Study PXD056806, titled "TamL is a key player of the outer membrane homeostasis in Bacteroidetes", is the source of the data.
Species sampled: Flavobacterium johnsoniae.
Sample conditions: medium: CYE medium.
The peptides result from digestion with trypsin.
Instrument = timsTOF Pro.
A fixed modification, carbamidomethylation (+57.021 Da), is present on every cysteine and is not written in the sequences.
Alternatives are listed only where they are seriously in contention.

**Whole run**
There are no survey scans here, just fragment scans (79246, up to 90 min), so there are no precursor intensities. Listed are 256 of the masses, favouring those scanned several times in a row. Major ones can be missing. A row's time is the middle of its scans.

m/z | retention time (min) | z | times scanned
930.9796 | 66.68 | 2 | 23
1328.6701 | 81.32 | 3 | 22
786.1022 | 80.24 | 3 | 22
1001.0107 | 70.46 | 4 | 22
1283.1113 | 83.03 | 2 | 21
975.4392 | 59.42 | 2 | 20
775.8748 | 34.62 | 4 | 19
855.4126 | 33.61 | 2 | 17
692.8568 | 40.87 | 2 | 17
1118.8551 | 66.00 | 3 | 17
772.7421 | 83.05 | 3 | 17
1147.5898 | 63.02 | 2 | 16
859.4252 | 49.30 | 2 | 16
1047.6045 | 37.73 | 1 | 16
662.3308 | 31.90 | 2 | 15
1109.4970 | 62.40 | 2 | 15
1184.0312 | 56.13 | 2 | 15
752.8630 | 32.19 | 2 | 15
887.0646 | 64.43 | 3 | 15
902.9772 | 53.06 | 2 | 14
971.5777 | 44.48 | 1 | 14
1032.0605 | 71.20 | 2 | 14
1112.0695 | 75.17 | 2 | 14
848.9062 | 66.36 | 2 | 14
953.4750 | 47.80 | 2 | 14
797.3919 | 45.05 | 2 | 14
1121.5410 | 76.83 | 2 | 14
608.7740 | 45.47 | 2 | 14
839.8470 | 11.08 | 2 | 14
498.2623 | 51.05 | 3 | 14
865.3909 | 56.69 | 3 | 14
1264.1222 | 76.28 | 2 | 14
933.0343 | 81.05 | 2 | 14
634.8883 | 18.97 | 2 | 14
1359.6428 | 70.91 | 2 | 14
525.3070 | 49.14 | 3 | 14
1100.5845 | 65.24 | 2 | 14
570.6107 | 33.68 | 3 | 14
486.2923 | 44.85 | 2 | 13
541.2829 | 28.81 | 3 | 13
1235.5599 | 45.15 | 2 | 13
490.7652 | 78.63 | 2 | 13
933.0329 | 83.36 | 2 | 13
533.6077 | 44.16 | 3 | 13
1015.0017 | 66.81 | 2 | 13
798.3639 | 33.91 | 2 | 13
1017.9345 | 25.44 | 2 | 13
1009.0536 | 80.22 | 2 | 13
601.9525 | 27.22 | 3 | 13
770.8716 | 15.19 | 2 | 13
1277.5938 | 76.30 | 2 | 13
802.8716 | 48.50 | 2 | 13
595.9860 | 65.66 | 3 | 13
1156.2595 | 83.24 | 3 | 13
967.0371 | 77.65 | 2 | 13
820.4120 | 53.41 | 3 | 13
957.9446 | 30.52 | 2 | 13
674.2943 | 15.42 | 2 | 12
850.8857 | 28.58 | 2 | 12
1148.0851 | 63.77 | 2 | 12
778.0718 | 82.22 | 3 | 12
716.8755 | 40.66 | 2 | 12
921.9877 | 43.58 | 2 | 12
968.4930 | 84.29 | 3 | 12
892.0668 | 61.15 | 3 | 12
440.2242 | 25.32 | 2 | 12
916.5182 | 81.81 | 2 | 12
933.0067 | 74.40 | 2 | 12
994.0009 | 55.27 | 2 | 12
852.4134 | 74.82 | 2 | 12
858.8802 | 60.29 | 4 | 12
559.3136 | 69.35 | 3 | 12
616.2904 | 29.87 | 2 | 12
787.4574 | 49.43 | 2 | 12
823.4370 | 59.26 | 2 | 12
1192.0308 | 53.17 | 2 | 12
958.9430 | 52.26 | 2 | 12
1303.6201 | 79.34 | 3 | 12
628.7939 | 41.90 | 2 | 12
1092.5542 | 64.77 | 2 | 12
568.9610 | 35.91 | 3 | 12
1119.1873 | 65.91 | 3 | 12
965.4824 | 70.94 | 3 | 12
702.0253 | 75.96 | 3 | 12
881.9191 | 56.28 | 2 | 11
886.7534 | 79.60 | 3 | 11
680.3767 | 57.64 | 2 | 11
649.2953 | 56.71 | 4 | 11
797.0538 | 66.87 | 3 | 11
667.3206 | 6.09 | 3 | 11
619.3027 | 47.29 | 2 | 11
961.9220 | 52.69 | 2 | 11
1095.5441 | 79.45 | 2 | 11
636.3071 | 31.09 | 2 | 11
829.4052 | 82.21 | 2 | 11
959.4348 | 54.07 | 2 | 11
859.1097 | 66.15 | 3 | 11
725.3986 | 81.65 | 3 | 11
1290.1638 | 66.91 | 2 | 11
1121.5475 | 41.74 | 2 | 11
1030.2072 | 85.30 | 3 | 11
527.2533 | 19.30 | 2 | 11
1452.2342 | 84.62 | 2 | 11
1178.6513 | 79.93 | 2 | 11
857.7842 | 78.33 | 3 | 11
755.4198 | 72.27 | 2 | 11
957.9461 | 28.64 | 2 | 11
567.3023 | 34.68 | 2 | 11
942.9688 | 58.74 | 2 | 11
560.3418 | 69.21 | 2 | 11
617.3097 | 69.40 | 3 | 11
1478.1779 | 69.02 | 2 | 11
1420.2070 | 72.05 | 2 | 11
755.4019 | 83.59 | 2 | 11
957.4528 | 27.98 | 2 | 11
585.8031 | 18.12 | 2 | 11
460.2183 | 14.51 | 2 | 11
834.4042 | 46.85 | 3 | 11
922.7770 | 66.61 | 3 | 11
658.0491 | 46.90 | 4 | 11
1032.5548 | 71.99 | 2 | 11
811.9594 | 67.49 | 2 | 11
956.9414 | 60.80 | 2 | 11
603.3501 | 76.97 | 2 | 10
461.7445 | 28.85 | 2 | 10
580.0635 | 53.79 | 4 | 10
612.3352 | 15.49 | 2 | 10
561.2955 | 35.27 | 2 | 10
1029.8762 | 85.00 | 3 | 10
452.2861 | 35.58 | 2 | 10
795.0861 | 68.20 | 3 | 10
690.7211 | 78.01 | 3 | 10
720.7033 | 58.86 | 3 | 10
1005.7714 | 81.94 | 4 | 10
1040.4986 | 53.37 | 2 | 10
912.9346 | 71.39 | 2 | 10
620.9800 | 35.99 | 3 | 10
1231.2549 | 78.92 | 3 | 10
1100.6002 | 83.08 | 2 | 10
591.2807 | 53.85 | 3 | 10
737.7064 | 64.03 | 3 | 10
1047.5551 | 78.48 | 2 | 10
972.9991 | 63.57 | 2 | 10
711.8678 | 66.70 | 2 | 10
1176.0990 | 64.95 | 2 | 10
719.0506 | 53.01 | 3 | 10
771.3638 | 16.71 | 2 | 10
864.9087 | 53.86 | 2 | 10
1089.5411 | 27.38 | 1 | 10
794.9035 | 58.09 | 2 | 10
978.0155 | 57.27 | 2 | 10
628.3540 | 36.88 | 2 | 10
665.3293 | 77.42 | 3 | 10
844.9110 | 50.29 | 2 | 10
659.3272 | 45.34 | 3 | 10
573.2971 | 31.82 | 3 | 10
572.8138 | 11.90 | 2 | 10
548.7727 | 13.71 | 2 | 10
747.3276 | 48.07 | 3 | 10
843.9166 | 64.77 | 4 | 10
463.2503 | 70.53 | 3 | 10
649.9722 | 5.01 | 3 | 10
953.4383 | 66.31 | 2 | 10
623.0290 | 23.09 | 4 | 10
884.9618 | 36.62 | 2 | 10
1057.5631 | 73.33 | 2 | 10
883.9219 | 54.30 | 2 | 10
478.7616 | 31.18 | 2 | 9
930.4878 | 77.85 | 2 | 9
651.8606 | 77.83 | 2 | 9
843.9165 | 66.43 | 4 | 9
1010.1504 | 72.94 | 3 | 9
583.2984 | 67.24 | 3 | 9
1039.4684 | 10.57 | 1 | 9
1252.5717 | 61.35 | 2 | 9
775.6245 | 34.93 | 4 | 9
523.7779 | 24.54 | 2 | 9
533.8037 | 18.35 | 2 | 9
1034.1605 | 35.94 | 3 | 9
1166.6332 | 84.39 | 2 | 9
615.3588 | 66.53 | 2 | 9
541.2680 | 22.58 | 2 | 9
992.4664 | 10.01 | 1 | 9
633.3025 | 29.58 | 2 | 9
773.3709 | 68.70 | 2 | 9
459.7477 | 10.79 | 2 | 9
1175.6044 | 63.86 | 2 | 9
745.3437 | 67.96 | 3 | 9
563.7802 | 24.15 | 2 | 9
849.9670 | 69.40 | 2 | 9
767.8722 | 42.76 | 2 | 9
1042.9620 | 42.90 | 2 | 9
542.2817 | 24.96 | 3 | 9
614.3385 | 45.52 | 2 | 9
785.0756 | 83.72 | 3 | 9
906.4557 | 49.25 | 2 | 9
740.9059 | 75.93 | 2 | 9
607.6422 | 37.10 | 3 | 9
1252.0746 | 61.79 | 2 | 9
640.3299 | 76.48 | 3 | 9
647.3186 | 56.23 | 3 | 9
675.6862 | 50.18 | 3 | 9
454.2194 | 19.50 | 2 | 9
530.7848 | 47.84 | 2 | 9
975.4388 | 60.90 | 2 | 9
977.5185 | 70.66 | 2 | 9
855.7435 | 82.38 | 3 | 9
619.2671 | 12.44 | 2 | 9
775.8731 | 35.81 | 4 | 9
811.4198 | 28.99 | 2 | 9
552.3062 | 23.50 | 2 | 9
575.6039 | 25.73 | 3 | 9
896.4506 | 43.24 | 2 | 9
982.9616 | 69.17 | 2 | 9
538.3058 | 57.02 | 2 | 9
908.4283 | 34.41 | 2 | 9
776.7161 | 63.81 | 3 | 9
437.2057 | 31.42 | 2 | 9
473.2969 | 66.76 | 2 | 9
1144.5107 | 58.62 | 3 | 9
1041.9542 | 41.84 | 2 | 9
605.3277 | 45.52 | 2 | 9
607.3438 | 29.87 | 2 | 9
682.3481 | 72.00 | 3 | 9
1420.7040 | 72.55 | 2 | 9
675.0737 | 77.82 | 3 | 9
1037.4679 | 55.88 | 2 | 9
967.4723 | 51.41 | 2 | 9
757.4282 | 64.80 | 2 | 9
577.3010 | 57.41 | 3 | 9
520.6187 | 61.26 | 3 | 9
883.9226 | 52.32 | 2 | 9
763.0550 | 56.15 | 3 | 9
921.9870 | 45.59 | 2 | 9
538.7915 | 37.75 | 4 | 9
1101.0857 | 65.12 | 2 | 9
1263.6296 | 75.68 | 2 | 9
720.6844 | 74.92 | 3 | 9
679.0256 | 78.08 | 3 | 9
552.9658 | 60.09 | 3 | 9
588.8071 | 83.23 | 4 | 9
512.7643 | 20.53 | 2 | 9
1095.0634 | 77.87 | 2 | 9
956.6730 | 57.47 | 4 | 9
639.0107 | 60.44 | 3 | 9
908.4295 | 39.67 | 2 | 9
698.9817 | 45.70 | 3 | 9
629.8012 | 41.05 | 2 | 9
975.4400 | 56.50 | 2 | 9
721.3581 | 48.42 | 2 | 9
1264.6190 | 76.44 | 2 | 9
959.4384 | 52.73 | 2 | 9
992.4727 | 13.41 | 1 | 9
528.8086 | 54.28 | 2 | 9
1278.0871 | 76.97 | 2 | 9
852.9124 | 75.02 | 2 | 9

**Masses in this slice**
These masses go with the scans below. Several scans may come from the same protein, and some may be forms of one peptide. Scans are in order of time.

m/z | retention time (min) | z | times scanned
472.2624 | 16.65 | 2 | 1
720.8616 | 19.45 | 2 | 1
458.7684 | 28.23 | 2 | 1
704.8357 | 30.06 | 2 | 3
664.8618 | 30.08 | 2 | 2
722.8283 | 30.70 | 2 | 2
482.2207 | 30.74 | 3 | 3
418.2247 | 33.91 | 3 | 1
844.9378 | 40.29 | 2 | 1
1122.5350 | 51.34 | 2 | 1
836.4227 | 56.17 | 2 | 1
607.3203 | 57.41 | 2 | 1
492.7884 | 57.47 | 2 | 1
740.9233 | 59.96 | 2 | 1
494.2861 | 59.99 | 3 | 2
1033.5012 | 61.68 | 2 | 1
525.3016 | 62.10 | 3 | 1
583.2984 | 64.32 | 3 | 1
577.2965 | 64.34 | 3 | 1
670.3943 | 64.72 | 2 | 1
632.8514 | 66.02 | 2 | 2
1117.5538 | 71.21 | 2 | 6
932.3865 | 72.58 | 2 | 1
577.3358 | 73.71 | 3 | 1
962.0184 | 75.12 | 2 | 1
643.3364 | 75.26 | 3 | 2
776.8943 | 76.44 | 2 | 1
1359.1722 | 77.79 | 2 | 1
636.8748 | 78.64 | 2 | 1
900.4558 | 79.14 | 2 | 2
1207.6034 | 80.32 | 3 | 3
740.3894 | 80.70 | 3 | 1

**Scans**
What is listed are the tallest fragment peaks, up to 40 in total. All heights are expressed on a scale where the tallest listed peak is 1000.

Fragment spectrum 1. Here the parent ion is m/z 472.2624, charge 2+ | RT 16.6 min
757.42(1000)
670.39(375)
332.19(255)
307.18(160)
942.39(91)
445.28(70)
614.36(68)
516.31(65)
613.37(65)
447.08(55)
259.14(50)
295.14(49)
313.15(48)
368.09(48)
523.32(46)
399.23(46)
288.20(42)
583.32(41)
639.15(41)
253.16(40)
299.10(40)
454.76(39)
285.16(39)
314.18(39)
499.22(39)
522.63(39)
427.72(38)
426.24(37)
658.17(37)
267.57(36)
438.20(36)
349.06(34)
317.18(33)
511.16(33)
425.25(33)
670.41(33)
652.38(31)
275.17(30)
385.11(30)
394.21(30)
Call: SVSGPAIGGAK [0.99]
Source protein: Glu/Leu/Phe/Val dehydrogenase, C terminal (Fjoh_0457, A5FMS4)
Fragment ions: y3 = 275.17, y7²⁺ = 307.18, b4-H2O = 313.15, y4 = 332.19, y5 = 445.28, y6 = 516.31, y7 = 613.37, y8 = 670.39, y9 = 757.42

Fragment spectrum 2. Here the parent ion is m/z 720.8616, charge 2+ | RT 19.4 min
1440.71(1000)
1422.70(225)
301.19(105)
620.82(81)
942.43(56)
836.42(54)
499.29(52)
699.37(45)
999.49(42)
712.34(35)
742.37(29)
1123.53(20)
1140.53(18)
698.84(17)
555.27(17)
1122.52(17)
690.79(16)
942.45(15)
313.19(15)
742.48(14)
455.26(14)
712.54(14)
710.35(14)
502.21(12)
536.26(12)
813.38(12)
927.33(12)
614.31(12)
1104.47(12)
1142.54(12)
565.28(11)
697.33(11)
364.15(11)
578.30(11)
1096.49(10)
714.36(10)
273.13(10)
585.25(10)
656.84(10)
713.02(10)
Call: EALQYHAEPTPGK [0.99]
Source protein: Malate dehydrogenase (Oxaloacetate-decarboxylating) (NADP(+))., Phosphate acetyltransferase (Fjoh_1651, A5FJD9)
Fragment ions: y3 = 301.19, int ALQ = 313.19, y5 = 499.29, y10-H2O²⁺ = 555.27, y11²⁺ = 620.82, y7 = 699.37, parent-NH3²⁺ = 712.34, b7 = 813.38, y8 = 836.42, b8 = 942.43, y9 = 999.49, b10-H2O = 1122.52, b10-H2O 13C = 1123.53, b10 = 1140.53, parent = 1440.71

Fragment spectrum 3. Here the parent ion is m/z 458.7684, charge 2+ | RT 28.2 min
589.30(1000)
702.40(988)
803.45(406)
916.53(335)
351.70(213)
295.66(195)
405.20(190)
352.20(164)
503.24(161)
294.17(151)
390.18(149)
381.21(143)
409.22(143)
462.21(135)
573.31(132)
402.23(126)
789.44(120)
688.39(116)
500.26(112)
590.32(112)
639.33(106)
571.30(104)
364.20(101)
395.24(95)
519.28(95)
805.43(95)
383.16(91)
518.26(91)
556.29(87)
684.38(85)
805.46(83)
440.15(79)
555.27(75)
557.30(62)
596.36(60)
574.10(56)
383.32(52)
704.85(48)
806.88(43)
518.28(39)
Call: LTLAHSFK [0.99]
Source protein: Tryptophan--tRNA ligase (SAMN05444388_108169, A0A1M6PQD6)
Fragment ions: y6²⁺ = 351.70, y3 = 381.21, y7²⁺ = 402.23, int LAHS = 409.22, y4-H2O = 500.26, y4 = 518.28, y5-H2O = 571.30, y5 = 589.30, y6-H2O = 684.38, y6 = 702.40, y7 = 803.45, parent = 916.53

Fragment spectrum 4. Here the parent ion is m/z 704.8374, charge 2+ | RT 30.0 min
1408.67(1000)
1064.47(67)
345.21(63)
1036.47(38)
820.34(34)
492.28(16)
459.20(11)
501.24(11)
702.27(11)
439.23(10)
Call: RLETCCPFPTK [0.90]
Source protein: Hypothetical lipoprotein (Fjoh_3511, A5FE51)
Fragment ions: y3 = 345.21, b7²⁺ = 459.20, y4 = 492.28, b6 = 820.34, a8 = 1036.47, b8 = 1064.47, parent = 1408.67

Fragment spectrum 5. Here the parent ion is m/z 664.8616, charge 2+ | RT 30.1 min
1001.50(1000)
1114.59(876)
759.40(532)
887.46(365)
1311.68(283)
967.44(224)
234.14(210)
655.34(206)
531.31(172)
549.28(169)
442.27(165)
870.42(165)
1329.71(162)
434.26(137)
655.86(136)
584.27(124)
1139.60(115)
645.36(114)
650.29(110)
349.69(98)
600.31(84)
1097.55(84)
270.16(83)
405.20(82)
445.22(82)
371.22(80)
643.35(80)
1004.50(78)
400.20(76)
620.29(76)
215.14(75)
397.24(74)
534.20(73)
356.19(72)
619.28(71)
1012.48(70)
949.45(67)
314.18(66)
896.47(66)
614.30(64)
Call: TLINQNNPSLSK [0.99]
Source protein: Outer membrane protein beta-barrel domain-containing protein (Fjoh_2719, A5FGC5)
Fragment ions: b2 = 215.14, y2 = 234.14, y6-H2O²⁺ = 314.18, int INQ = 356.19, y4 = 434.26, b4 = 442.27, y5 = 531.31, y10-NH3²⁺ = 549.28, y6 = 645.36, parent-H2O²⁺ = 655.86, y7 = 759.40, y8-NH3 = 870.42, y8 = 887.46, y9 = 1001.50, y10-NH3 = 1097.55, y10 = 1114.59

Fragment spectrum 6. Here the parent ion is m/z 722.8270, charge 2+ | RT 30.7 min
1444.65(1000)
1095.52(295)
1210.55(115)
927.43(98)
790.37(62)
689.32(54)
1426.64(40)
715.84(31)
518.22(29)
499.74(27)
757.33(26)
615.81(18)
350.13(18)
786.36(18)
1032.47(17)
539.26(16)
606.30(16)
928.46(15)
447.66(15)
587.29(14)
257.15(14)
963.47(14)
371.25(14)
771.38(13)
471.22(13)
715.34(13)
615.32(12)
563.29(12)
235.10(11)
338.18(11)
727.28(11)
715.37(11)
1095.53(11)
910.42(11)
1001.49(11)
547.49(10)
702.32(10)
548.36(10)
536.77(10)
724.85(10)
Call: SFDPAHTSTYYR [0.99]
Source protein: Hypothetical lipoprotein (Fjoh_1436, A5FJZ6)
Fragment ions: b2 = 235.10, y2 = 338.18, b3 = 350.13, y8²⁺ = 499.74, b5 = 518.22, y9-H2O²⁺ = 539.26, y5 = 689.32, y6 = 790.37, y7 = 927.43, y9 = 1095.52, y10 = 1210.55, parent = 1444.65

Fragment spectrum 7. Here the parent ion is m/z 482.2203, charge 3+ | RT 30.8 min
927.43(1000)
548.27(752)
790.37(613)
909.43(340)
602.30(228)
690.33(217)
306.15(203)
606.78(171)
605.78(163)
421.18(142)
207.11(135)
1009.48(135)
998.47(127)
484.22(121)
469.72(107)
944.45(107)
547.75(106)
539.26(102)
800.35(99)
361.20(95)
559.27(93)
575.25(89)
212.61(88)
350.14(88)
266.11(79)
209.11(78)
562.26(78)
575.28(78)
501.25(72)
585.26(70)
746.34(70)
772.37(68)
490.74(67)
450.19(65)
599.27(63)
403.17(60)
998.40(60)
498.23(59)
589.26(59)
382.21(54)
Same neutral mass as scan 6, in a different charge state and at about the same time. Shared peaks include that scan's b3, y6 and y7.
Call: SFDPAHTSTYYR [0.99]
Source protein: Hypothetical lipoprotein (Fjoh_1436, A5FJZ6)
Fragment ions: a2 = 207.11, b3 = 350.14, int DPAH = 421.18, y3-NH3 = 484.22, y8-H2O²⁺ = 490.74, y3 = 501.25, y9-H2O²⁺ = 539.26, y9²⁺ = 548.27, y4-NH3 = 585.26, y4 = 602.30, y10²⁺ = 605.78, y6-H2O = 772.37, y6 = 790.37, y7-H2O = 909.43, y7 = 927.43, y8 = 998.47

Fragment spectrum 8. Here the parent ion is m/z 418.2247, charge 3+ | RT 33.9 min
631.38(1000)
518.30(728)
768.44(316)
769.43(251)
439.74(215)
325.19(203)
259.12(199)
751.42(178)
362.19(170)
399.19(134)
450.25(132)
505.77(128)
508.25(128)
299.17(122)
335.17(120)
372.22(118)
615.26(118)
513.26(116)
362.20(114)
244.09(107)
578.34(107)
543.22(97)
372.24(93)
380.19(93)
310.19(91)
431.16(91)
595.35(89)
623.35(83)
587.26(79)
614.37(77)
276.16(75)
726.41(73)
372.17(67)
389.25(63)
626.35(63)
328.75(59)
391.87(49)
Call: DQLQHIEITR [0.65]; or DQLQHLEITR [0.35]
I/L variants: identical fragment masses.
Source protein: Tryptophan--tRNA ligase (SAMN05444388_108169, A0A1M6PQD6)
Fragment ions, assuming the first: y2 = 276.16, int HIE = 380.19, y3 = 389.25, y7-H2O²⁺ = 439.74, int QHIE = 508.25, y4 = 518.30, y5 = 631.38, y6-NH3 = 751.42, y6 = 768.44

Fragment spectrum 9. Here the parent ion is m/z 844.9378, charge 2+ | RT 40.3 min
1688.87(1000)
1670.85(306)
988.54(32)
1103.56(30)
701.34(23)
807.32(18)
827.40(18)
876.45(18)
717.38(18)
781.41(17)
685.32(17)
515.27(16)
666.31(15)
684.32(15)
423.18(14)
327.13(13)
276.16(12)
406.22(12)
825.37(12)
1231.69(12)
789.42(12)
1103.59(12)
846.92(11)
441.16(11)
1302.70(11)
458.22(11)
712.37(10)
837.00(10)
Call: QSEIKDLSAAELQEK [0.90]
Source protein: Large ribosomal subunit protein uL29 (rpmC, A5FMZ2)
Fragment ions: y2 = 276.16, b3-H2O = 327.13, b4 = 458.22, b6-NH3 = 684.32, b6 = 701.34, y6 = 717.38, y9 = 988.54, y10 = 1103.56, parent = 1688.87

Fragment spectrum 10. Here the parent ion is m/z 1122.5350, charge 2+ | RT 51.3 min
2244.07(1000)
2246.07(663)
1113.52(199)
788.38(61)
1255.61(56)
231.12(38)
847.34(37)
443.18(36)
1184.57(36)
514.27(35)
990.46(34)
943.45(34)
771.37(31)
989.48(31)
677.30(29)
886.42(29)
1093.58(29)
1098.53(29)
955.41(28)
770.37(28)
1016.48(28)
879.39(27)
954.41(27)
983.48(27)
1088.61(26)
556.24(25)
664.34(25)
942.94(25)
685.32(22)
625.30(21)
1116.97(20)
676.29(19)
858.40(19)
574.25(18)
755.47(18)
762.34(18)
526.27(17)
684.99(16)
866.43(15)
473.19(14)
Call: NTQTETLNSASNNNLQGFYK [0.90]
Source protein: Hypothetical lipoprotein (Fjoh_3272, A5FET3)
Fragment ions: y4 = 514.27, b5-H2O = 556.24, b5 = 574.25, y5-NH3 = 625.30, b7-H2O = 770.37, b7 = 788.38, parent-H2O²⁺ = 1113.52, y10 = 1184.57, y11 = 1255.61, parent = 2244.07

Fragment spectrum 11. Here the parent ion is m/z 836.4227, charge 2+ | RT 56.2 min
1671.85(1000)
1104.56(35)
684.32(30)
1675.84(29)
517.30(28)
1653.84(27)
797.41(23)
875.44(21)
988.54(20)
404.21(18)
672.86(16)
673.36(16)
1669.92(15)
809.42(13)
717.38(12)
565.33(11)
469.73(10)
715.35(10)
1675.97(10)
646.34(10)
Compared with scan 9, this peptide measures about 17.03 Da lighter. Recurring here: scan 9's y6 and y9. Moved by the same mass: that scan's b6 to 684.32.
Call: (-17.03)-QSEIKDLSAAELQEK [0.90]
Source protein: Large ribosomal subunit protein uL29 (rpmC, A5FMZ2)
Fragment ions: y3 = 404.21, b9-NH3²⁺ = 469.73, y4 = 517.30, y5 = 646.34, y12²⁺ = 672.86, y12²⁺ 13C = 673.36, b6 = 684.32, y6 = 717.38, b7 = 797.41, y8 = 875.44, y9 = 988.54, parent = 1671.85

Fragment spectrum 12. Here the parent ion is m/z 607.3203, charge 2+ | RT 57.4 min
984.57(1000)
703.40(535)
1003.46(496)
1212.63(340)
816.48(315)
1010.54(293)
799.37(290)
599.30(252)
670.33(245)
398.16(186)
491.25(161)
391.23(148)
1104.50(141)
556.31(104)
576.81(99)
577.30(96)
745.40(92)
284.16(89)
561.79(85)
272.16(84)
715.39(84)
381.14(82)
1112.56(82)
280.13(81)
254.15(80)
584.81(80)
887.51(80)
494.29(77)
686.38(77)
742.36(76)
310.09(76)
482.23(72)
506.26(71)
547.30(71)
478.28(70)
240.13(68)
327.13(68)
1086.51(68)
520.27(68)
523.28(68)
Call: DNPALSDLQLK [0.90]
Source protein: Malate dehydrogenase (Oxaloacetate-decarboxylating) (NADP(+))., Phosphate acetyltransferase (Fjoh_1651, A5FJD9)
Fragment ions: b3 = 327.13, b4-NH3 = 381.14, b4 = 398.16, y6-NH3 = 686.38, y6 = 703.40, y7 = 816.48, y8 = 887.51, y9 = 984.57

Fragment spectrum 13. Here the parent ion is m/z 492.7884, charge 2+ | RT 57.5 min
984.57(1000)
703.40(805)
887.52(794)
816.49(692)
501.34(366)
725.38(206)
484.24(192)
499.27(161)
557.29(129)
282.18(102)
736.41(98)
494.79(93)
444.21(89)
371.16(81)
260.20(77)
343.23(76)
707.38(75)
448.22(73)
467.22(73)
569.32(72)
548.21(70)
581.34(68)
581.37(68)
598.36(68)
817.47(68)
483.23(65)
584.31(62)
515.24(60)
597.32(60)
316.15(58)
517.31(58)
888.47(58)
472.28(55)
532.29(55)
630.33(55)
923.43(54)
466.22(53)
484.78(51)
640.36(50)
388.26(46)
Relative to scan 12, the neutral mass is about 229.06 Da lighter. Recurring here: that scan's y6, y7 and y8.
Call: PALSDLQLK [0.99]
Source protein: Malate dehydrogenase (Oxaloacetate-decarboxylating) (NADP(+))., Phosphate acetyltransferase (Fjoh_1651, A5FJD9)
Fragment ions: y2 = 260.20, b3 = 282.18, int LSD = 316.15, y3 = 388.26, b5-H2O = 466.22, b5 = 484.24, y4 = 501.34, b6 = 597.32, y5-H2O = 598.36, y6 = 703.40, b7-H2O = 707.38, b7 = 725.38, y7 = 816.49, y8 = 887.52, parent = 984.57

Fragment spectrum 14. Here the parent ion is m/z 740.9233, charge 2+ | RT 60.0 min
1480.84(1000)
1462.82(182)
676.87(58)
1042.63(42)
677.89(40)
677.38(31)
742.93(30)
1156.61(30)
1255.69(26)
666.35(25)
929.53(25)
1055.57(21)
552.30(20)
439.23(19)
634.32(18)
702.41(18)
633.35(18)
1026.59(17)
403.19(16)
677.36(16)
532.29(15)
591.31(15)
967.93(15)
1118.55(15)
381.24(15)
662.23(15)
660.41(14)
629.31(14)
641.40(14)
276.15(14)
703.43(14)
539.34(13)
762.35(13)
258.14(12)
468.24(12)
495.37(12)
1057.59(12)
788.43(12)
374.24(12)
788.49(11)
Call: KPVTLYLNIYEK [0.99]
Source protein: Hypothetical lipoprotein (Fjoh_3511, A5FE51)
Fragment ions: y2-H2O = 258.14, y2 = 276.15, y3 = 439.23, y4 = 552.30, y5 = 666.35, y11²⁺ = 676.87, b6 = 702.41, b8 = 929.53, b9 = 1042.63, y8 = 1055.57, y9 = 1156.61, y10 = 1255.69, parent = 1480.84

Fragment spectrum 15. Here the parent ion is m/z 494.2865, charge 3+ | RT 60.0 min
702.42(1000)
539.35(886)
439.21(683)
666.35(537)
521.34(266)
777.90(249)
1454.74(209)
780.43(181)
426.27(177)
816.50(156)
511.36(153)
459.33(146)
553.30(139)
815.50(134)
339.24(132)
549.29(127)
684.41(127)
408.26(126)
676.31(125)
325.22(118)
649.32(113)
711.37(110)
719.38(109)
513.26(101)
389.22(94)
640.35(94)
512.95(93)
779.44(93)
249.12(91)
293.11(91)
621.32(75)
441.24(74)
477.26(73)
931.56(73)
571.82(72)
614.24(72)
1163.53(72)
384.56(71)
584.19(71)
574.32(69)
Same neutral mass as scan 14, in a different charge state and at about the same time. Recurring here: that scan's b6, y3 and y5.
Call: KPVTLYLNIYEK [0.99]
Source protein: Hypothetical lipoprotein (Fjoh_3511, A5FE51)
Fragment ions: int YE = 293.11, b3 = 325.22, b7²⁺ = 408.26, b4 = 426.27, y3 = 439.21, a5 = 511.36, b5-H2O = 521.34, b5 = 539.35, int PVTLY = 574.32, y5-NH3 = 649.32, y5 = 666.35, b6-H2O = 684.41, b6 = 702.42, y6 = 779.44, b7 = 815.50

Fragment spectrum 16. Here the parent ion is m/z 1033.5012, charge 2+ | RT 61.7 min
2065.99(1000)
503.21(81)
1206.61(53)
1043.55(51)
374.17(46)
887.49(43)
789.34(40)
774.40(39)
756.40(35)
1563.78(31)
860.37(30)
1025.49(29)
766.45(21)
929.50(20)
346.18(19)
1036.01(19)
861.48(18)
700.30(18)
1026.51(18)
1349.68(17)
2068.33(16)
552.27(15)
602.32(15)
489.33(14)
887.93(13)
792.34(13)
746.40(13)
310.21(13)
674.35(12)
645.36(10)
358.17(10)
Call: (-17.03)-QYVESQAAYNYYNTLKK [0.90]
Source protein: Hypothetical lipoprotein (Fjoh_1436, A5FJZ6)
Fragment ions: a3 = 346.18, int SQAA = 358.17, b3 = 374.17, b4 = 503.21, b6-H2O = 700.30, y6 = 766.45, b7 = 789.34, b8 = 860.37, y15-NH3²⁺ = 887.93, y7 = 929.50, y8-NH3 = 1026.51, y8 = 1043.55, y9 = 1206.61, y13 = 1563.78, parent = 2065.99

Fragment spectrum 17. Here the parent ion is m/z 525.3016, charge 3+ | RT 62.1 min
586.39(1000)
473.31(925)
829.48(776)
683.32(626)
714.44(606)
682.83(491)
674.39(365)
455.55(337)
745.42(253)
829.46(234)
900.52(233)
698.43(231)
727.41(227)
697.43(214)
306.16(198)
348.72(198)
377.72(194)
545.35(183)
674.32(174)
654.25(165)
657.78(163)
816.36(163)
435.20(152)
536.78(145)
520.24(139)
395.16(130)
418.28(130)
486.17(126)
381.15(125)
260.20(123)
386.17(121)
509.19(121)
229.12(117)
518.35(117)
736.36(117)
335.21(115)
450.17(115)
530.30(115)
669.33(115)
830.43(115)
Call: KVVFAEADQLNVLK [0.99]
Source protein: Malate dehydrogenase (Oxaloacetate-decarboxylating) (NADP(+))., Phosphate acetyltransferase (Fjoh_1651, A5FJD9)
Fragment ions: y2 = 260.20, y4 = 473.31, b5 = 545.35, y5 = 586.39, b6 = 674.39, y6-NH3 = 697.43, y6 = 714.44, b7-H2O = 727.41, b7 = 745.42, y7 = 829.48, y8 = 900.52

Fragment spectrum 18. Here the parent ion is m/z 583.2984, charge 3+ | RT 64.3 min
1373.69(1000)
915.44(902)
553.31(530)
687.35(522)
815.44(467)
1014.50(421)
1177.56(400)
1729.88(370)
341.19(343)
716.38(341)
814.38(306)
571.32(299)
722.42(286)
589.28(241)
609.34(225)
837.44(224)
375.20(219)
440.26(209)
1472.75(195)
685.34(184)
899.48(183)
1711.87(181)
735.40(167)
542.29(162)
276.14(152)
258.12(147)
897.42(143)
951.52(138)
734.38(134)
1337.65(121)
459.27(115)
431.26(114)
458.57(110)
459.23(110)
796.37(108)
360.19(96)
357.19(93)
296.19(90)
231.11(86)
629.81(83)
Call: QFVPVYVTENMVGHK [0.99]
Source protein: Small ribosomal subunit protein uS19 (rpsS, A5FMZ6)
Fragment ions: b2-H2O = 258.12, b2 = 276.14, int VPV = 296.19, y3 = 341.19, b3-H2O = 357.19, int PVY = 360.19, b3 = 375.20, y4 = 440.26, y12³⁺ = 458.57, b5-H2O = 553.31, b5 = 571.32, y10²⁺ = 589.28, y11-H2O²⁺ = 629.81, y6 = 685.34, y12²⁺ = 687.35, b6-H2O = 716.38, b6 = 734.38, y7-H2O = 796.37, y7 = 814.38, b7-H2O = 815.44, y8-H2O = 897.42, y8 = 915.44, y9 = 1014.50, y10 = 1177.56, y12 = 1373.69, y13 = 1472.75

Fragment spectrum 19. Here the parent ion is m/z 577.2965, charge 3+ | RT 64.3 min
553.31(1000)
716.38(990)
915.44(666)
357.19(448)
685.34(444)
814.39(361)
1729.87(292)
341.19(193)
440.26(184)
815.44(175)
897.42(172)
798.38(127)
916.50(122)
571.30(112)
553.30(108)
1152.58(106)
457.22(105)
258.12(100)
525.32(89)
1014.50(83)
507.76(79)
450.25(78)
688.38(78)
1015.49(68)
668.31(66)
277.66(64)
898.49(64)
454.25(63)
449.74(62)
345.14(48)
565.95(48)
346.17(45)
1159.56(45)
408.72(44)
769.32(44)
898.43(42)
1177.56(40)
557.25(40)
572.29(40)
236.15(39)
Call: unidentified

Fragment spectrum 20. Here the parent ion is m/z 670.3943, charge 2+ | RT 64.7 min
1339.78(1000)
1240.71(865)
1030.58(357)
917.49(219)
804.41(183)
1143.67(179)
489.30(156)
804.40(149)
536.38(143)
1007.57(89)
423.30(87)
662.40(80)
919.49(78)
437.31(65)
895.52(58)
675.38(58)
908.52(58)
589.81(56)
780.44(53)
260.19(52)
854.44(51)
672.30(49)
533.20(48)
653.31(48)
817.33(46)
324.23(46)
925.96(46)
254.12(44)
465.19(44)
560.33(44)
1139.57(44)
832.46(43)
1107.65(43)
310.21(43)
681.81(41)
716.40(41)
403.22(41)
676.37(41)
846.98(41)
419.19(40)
Call: VPIIIEDAGVVSK [0.99]
Source protein: 3-phosphoshikimate 1-carboxyvinyltransferase (aroA, A0A1M5T8M1)
Fragment ions: b3 = 310.21, int PII = 324.23, b4 = 423.30, int PIII = 437.31, y5 = 489.30, b5 = 536.38, y6 = 560.33, y7 = 675.38, b7 = 780.44, y8 = 804.41, b9 = 908.52, y9 = 917.49, b10 = 1007.57, y10 = 1030.58, y11 = 1143.67, y12 = 1240.71, parent = 1339.78

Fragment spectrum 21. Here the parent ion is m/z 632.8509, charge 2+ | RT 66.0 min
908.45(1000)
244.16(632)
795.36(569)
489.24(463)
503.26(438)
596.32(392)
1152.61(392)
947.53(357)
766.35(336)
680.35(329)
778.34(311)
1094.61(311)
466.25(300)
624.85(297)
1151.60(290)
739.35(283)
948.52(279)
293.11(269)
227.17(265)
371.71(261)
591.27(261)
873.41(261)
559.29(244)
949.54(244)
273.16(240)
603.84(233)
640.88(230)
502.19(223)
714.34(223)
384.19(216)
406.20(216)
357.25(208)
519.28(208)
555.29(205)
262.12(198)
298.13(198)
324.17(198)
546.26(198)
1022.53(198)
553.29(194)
Call: LGFGQEYIIPK [0.99]
Source protein: Malate dehydrogenase (Oxaloacetate-decarboxylating) (NADP(+))., Phosphate acetyltransferase (Fjoh_1651, A5FJD9)
Fragment ions: y2 = 244.16, y3 = 357.25, b5 = 503.26, b7-NH3 = 778.34, b7 = 795.36, b8 = 908.45, y10 = 1151.60, y10 13C = 1152.61

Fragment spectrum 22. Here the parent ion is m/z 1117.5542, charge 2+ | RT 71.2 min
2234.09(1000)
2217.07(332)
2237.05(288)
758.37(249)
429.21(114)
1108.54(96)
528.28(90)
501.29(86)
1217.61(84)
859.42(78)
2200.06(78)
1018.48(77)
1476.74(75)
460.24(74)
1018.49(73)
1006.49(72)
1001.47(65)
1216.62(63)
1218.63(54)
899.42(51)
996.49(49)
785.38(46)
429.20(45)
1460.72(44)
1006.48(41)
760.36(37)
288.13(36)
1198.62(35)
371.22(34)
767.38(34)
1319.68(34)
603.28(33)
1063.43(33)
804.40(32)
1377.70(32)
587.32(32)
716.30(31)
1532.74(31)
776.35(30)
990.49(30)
Call: IEWVSSTNTPIFTPNSPDTK [0.90]
Source protein: Hypothetical lipoprotein (Fjoh_1436, A5FJZ6)
Fragment ions: b3 = 429.21, y4 = 460.24, b4 = 528.28, y7 = 758.37, b7-H2O = 785.38, y8 = 859.42, b8-H2O = 899.42, a9 = 990.49, y18²⁺ = 996.49, b9-NH3 = 1001.47, y9 = 1006.48, b9 = 1018.49, parent-H2O²⁺ = 1108.54, y11-H2O = 1198.62, y11 = 1216.62, b13 = 1476.74, y14 = 1532.74, parent = 2234.09

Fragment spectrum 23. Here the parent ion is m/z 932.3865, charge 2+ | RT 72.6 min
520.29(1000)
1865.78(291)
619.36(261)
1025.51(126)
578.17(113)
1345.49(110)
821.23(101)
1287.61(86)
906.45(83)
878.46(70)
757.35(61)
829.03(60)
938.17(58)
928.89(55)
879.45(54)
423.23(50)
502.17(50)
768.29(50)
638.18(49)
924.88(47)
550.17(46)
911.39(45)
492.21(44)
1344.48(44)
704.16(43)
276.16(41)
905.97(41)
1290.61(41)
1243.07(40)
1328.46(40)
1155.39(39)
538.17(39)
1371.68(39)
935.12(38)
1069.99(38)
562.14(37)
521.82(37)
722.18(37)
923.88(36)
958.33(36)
Call: GCDNMCTFCVVPFTR [0.90]
Source protein: tRNA-2-methylthio-N(6)-dimethylallyladenosine synthase (miaB, A5FIU2)
Fragment ions: y3 = 423.23, y4 = 520.29, b5 = 578.17, y5 = 619.36, y12-H2O²⁺ = 757.35, b7-H2O = 821.23, y7 = 878.46, parent-NH3²⁺ = 923.88, y8 = 1025.51, b11 = 1344.48

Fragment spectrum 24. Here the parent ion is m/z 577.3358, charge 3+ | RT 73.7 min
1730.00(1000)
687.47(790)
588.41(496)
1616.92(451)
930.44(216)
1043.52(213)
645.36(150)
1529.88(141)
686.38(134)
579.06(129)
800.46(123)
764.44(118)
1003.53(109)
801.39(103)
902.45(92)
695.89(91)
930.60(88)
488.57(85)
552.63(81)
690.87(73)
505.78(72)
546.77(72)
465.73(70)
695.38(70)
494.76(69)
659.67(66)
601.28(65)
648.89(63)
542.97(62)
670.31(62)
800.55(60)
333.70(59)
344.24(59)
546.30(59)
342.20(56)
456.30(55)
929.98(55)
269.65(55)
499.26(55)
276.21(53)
Call: LSDKELDEIVSIIKK [0.99]
Source protein: Predicted transcriptional regulator (SAMN05444388_104374, A0A1M5N177)
Fragment ions: int EIV = 342.20, y6²⁺ = 344.24, y8-H2O²⁺ = 456.30, b8²⁺ = 465.73, y5 = 588.41, b6 = 686.38, y6 = 687.47, y14-NH3²⁺ = 800.46, y7 = 800.55, b7 = 801.39, a8 = 902.45, b8 = 930.44, b9 = 1043.52, y13 = 1529.88, y14 = 1616.92, parent = 1730.00

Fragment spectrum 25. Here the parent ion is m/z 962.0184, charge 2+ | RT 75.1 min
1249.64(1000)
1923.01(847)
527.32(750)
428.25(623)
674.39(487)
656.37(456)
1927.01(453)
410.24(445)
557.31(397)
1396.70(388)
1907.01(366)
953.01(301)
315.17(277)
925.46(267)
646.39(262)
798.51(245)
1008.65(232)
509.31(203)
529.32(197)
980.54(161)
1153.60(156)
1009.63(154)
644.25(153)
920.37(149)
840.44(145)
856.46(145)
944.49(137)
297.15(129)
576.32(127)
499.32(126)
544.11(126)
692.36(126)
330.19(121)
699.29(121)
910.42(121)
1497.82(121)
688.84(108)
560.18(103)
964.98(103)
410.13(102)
Call: VNTLVFPNLESANITYK [0.90]
Source protein: Malate dehydrogenase (Oxaloacetate-decarboxylating) (NADP(+))., Phosphate acetyltransferase (Fjoh_1651, A5FJD9)
Fragment ions: b3 = 315.17, b4-H2O = 410.24, b4 = 428.25, b5-H2O = 509.31, b5 = 527.32, b6-H2O = 656.37, b6 = 674.39, y6-NH3 = 692.36, y8 = 925.46, parent-H2O²⁺ = 953.01, y11 = 1249.64, y12 = 1396.70

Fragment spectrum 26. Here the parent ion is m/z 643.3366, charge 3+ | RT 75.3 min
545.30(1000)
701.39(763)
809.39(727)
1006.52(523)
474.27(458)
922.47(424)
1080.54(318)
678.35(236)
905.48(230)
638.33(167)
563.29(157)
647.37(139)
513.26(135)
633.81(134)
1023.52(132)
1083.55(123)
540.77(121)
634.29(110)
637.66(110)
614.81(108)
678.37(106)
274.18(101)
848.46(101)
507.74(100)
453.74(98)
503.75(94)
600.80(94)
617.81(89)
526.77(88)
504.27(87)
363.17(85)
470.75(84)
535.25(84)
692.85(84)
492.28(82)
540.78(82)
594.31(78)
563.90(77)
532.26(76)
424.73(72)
Call: KYTVADMITGFGVAEAVR [0.99]
Source protein: Glu/Leu/Phe/Val dehydrogenase, C terminal (Fjoh_0457, A5FMS4)
Fragment ions: y2 = 274.18, int TGFG = 363.17, y8²⁺ = 424.73, y4 = 474.27, b4 = 492.28, b9-NH3²⁺ = 503.75, b10-NH3²⁺ = 532.26, b10²⁺ = 540.78, y5 = 545.30, b12-H2O²⁺ = 633.81, b12-NH3²⁺ = 634.29, parent-NH3³⁺ = 637.66, b6 = 678.35, y7 = 701.39, b7 = 809.39, y8 = 848.46, y9 = 905.48, b8 = 922.47, y10 = 1006.52, b9 = 1023.52, b10 = 1080.54

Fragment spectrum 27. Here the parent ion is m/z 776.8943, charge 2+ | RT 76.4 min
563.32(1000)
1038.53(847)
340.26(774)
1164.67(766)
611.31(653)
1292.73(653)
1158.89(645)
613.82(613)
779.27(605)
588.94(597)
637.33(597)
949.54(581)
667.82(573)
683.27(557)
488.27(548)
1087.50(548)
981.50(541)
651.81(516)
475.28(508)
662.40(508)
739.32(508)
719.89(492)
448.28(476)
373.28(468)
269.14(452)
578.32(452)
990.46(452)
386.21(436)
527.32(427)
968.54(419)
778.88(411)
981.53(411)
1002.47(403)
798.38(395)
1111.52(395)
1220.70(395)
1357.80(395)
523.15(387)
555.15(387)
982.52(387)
Call: SLGAWGGDFVMVVSK [0.90]
Source protein: Phosphomevalonate kinase (SAMN05444388_101525, A0A1M5GQT5)
Fragment ions: y5 = 563.32, y6 = 662.40, y13-H2O²⁺ = 667.82, y9 = 981.50, b10 = 990.46, y10 = 1038.53

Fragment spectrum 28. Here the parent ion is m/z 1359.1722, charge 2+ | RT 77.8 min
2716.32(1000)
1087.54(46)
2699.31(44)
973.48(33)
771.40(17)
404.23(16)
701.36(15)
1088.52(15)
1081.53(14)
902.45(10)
Call: ENPIVFAMANPNPEIDYNLAVQTR selected as M+1 [0.35]; or ENPIVFAMANPNPEIDYNLAVETR [0.20]
More than one peptide fits the precursor and some of the fragments.
Source protein: Malate dehydrogenase (Oxaloacetate-decarboxylating) (NADP(+))., Phosphate acetyltransferase (Fjoh_1651, A5FJD9), if the peptide is right
Fragment ions, assuming the first: y3 = 404.23, y12-NH3²⁺ = 701.36, b7 = 771.40, b8 = 902.45, b9 = 973.48, b10 = 1087.54, parent = 2716.32

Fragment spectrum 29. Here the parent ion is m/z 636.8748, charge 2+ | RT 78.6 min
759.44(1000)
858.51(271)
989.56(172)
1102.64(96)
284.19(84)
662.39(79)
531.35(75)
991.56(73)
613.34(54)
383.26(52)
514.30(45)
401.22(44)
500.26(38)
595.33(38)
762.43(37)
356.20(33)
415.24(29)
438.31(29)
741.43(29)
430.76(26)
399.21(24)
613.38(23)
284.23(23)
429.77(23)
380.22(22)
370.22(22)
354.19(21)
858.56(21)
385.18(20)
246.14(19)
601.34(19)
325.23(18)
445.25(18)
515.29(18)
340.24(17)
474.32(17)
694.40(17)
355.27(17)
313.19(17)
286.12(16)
Call: GILMVPMGLTLK [0.99]
Source protein: Hypothetical lipoprotein (Fjoh_3511, A5FE51)
Fragment ions: b3 = 284.19, int PMG = 286.12, y7²⁺ = 380.22, b4 = 415.24, y8²⁺ = 429.77, y4 = 474.32, int PMGLT = 500.26, b5 = 514.30, y5 = 531.35, int PMGLTL = 613.34, y6 = 662.39, y7-H2O = 741.43, y7 = 759.44, y8 = 858.51, y9 = 989.56, y10 = 1102.64

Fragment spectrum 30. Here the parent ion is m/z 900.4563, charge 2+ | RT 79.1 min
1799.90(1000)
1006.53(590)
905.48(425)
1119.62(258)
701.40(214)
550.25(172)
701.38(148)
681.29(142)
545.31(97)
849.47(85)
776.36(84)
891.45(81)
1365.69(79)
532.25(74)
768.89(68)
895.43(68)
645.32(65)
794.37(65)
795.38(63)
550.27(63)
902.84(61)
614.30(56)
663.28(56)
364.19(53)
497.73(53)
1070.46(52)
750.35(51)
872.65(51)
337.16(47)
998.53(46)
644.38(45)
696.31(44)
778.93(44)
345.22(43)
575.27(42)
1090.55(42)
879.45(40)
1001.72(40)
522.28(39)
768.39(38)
Relative to scan 26, the neutral mass is about 128.09 Da lighter. Shared peaks include scan 26's y5, y7, y9 and y10. Moved by the same mass: scan 26's b4 to 364.19 (b3 here), b6 to 550.25 (b5 here), b7 to 681.29 (b6 here), b8 to 794.37 (b7 here), b9 to 895.43 (b8 here).
Call: YTVADMITGFGVAEAVR [0.99]
Source protein: Glu/Leu/Phe/Val dehydrogenase, C terminal (Fjoh_0457, A5FMS4)
Fragment ions: y3 = 345.22, b3 = 364.19, b5-H2O = 532.25, y5 = 545.31, b5 = 550.25, y6 = 644.38, b6-H2O = 663.28, b6 = 681.29, y7 = 701.40, y15²⁺ = 768.39, y15²⁺ 13C = 768.89, b7-H2O = 776.36, b7 = 794.37, parent-H2O²⁺ = 891.45, b8 = 895.43, y9 = 905.48, y10 = 1006.53, y11 = 1119.62, y13 = 1365.69, parent = 1799.90

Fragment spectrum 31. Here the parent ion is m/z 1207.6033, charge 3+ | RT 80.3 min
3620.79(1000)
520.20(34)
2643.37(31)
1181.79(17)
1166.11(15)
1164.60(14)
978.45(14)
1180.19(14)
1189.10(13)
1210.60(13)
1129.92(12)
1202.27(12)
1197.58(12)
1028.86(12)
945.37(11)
Call: SFESSPETLTTITPMQSVVAAIEEKDDVNGVGIR [0.60]
Source protein: Hypothetical lipoprotein (Fjoh_1436, A5FJZ6), if the peptide is right
Fragment ions: b5-H2O = 520.20, b9 = 978.45, y22²⁺ = 1164.60, y25 = 2643.37, parent = 3620.79

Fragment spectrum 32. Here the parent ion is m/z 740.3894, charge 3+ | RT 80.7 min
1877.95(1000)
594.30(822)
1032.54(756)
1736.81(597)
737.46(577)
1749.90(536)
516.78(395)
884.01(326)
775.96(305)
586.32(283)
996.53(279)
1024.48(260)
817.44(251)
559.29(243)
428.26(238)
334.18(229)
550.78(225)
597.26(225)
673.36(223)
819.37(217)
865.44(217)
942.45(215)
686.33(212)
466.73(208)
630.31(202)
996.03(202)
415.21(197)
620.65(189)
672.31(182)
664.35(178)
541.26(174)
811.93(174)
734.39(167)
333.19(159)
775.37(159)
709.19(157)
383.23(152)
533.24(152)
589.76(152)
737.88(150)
Call: DLLQQFENKAPEIVFNWK [0.90]
Source protein: Glu/Leu/Phe/Val dehydrogenase, C terminal (Fjoh_0457, A5FMS4)
Fragment ions: y2 = 333.19, y8²⁺ = 516.78, int QQFE = 533.24, int PEIVF = 586.32, y4 = 594.30, y11-H2O²⁺ = 664.35, y11²⁺ = 673.36, parent-H2O³⁺ = 734.39, y12²⁺ = 737.88, y16²⁺ = 996.03, y16²⁺ 13C = 996.53, y8 = 1032.54, y14 = 1749.90, y15 = 1877.95

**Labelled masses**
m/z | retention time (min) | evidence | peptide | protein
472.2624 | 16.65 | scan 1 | SVSGPAIGGAK | Glu/Leu/Phe/Val dehydrogenase, C terminal (A5FMS4)
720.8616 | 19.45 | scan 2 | EALQYHAEPTPGK | Malate dehydrogenase (Oxaloacetate-decarboxylating) (NADP(+))., Phosphate acetyltransferase (A5FJD9)
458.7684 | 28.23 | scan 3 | LTLAHSFK | Tryptophan--tRNA ligase (A0A1M6PQD6)
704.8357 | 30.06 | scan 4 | RLETCCPFPTK | Hypothetical lipoprotein (A5FE51)
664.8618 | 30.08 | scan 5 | TLINQNNPSLSK | Outer membrane protein beta-barrel domain-containing protein (A5FGC5)
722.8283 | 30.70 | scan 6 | SFDPAHTSTYYR | Hypothetical lipoprotein (A5FJZ6)
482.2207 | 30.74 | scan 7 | SFDPAHTSTYYR | Hypothetical lipoprotein (A5FJZ6)
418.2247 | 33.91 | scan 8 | DQLQHIEITR (I or L uncertain) | Tryptophan--tRNA ligase (A0A1M6PQD6)
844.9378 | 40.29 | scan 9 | QSEIKDLSAAELQEK | rpmC
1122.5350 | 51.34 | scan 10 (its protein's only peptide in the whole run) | NTQTETLNSASNNNLQGFYK | Hypothetical lipoprotein (A5FET3) (rests on one peptide)
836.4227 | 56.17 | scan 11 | (-17.03)-QSEIKDLSAAELQEK | rpmC
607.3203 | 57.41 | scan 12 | DNPALSDLQLK | Malate dehydrogenase (Oxaloacetate-decarboxylating) (NADP(+))., Phosphate acetyltransferase (A5FJD9)
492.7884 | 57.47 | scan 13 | PALSDLQLK | Malate dehydrogenase (Oxaloacetate-decarboxylating) (NADP(+))., Phosphate acetyltransferase (A5FJD9)
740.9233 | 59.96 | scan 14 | KPVTLYLNIYEK | Hypothetical lipoprotein (A5FE51)
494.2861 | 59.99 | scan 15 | KPVTLYLNIYEK | Hypothetical lipoprotein (A5FE51)
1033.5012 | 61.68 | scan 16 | (-17.03)-QYVESQAAYNYYNTLKK | Hypothetical lipoprotein (A5FJZ6)
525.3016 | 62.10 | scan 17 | KVVFAEADQLNVLK | Malate dehydrogenase (Oxaloacetate-decarboxylating) (NADP(+))., Phosphate acetyltransferase (A5FJD9)
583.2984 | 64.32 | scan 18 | QFVPVYVTENMVGHK | rpsS
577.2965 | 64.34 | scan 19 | unknown | -
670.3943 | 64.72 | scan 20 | VPIIIEDAGVVSK | aroA
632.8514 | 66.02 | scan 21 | LGFGQEYIIPK | Malate dehydrogenase (Oxaloacetate-decarboxylating) (NADP(+))., Phosphate acetyltransferase (A5FJD9)
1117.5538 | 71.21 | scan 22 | IEWVSSTNTPIFTPNSPDTK | Hypothetical lipoprotein (A5FJZ6)
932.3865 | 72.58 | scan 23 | GCDNMCTFCVVPFTR | miaB
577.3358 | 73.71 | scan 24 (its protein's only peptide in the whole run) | LSDKELDEIVSIIKK | Predicted transcriptional regulator (A0A1M5N177) (rests on one peptide)
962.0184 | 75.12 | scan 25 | VNTLVFPNLESANITYK | Malate dehydrogenase (Oxaloacetate-decarboxylating) (NADP(+))., Phosphate acetyltransferase (A5FJD9)
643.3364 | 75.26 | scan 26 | KYTVADMITGFGVAEAVR | Glu/Leu/Phe/Val dehydrogenase, C terminal (A5FMS4)
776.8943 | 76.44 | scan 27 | SLGAWGGDFVMVVSK | Phosphomevalonate kinase (A0A1M5GQT5)
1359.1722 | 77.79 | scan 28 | ENPIVFAMANPNPEIDYNLAVQTR selected as M+1 (only a guess) | Malate dehydrogenase (Oxaloacetate-decarboxylating) (NADP(+))., Phosphate acetyltransferase (A5FJD9), if the peptide is right
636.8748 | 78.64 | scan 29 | GILMVPMGLTLK | Hypothetical lipoprotein (A5FE51)
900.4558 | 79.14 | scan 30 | YTVADMITGFGVAEAVR | Glu/Leu/Phe/Val dehydrogenase, C terminal (A5FMS4)
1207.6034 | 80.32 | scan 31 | SFESSPETLTTITPMQSVVAAIEEKDDVNGVGIR (uncertain) | Hypothetical lipoprotein (A5FJZ6), if the peptide is right
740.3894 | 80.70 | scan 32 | DLLQQFENKAPEIVFNWK | Glu/Leu/Phe/Val dehydrogenase, C terminal (A5FMS4)

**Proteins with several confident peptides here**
- Scans 1, 26, 30 and 32: 4 peptides of Glu/Leu/Phe/Val dehydrogenase, C terminal (Fjoh_0457, A5FMS4). These scans cover residues 3-20, 67-77 and 177-194 of its 408 residues.
- Scans 2, 12, 13, 17, 21 and 25: 6 peptides of Malate dehydrogenase (Oxaloacetate-decarboxylating) (NADP(+))., Phosphate acetyltransferase (Fjoh_1651, A5FJD9). These scans cover residues 9-21, 229-239, 371-381, 443-456 and 690-706 of its 763 residues. Scan 28 may belong here too.
- Scans 3 and 8: 2 peptides of Tryptophan--tRNA ligase (SAMN05444388_108169, A0A1M6PQD6). These scans cover residues 104-111 and 148-157 of its 324 residues.
- Scans 4, 14, 15 and 29: 3 peptides of Hypothetical lipoprotein (Fjoh_3511, A5FE51). These scans cover residues 94-104 and 125-148 of its 150 residues.
- Scans 6, 7, 16 and 22: 3 peptides of Hypothetical lipoprotein (Fjoh_1436, A5FJZ6). These scans cover residues 153-164, 183-202 and 250-266 of its 397 residues. Scan 31 may belong here too.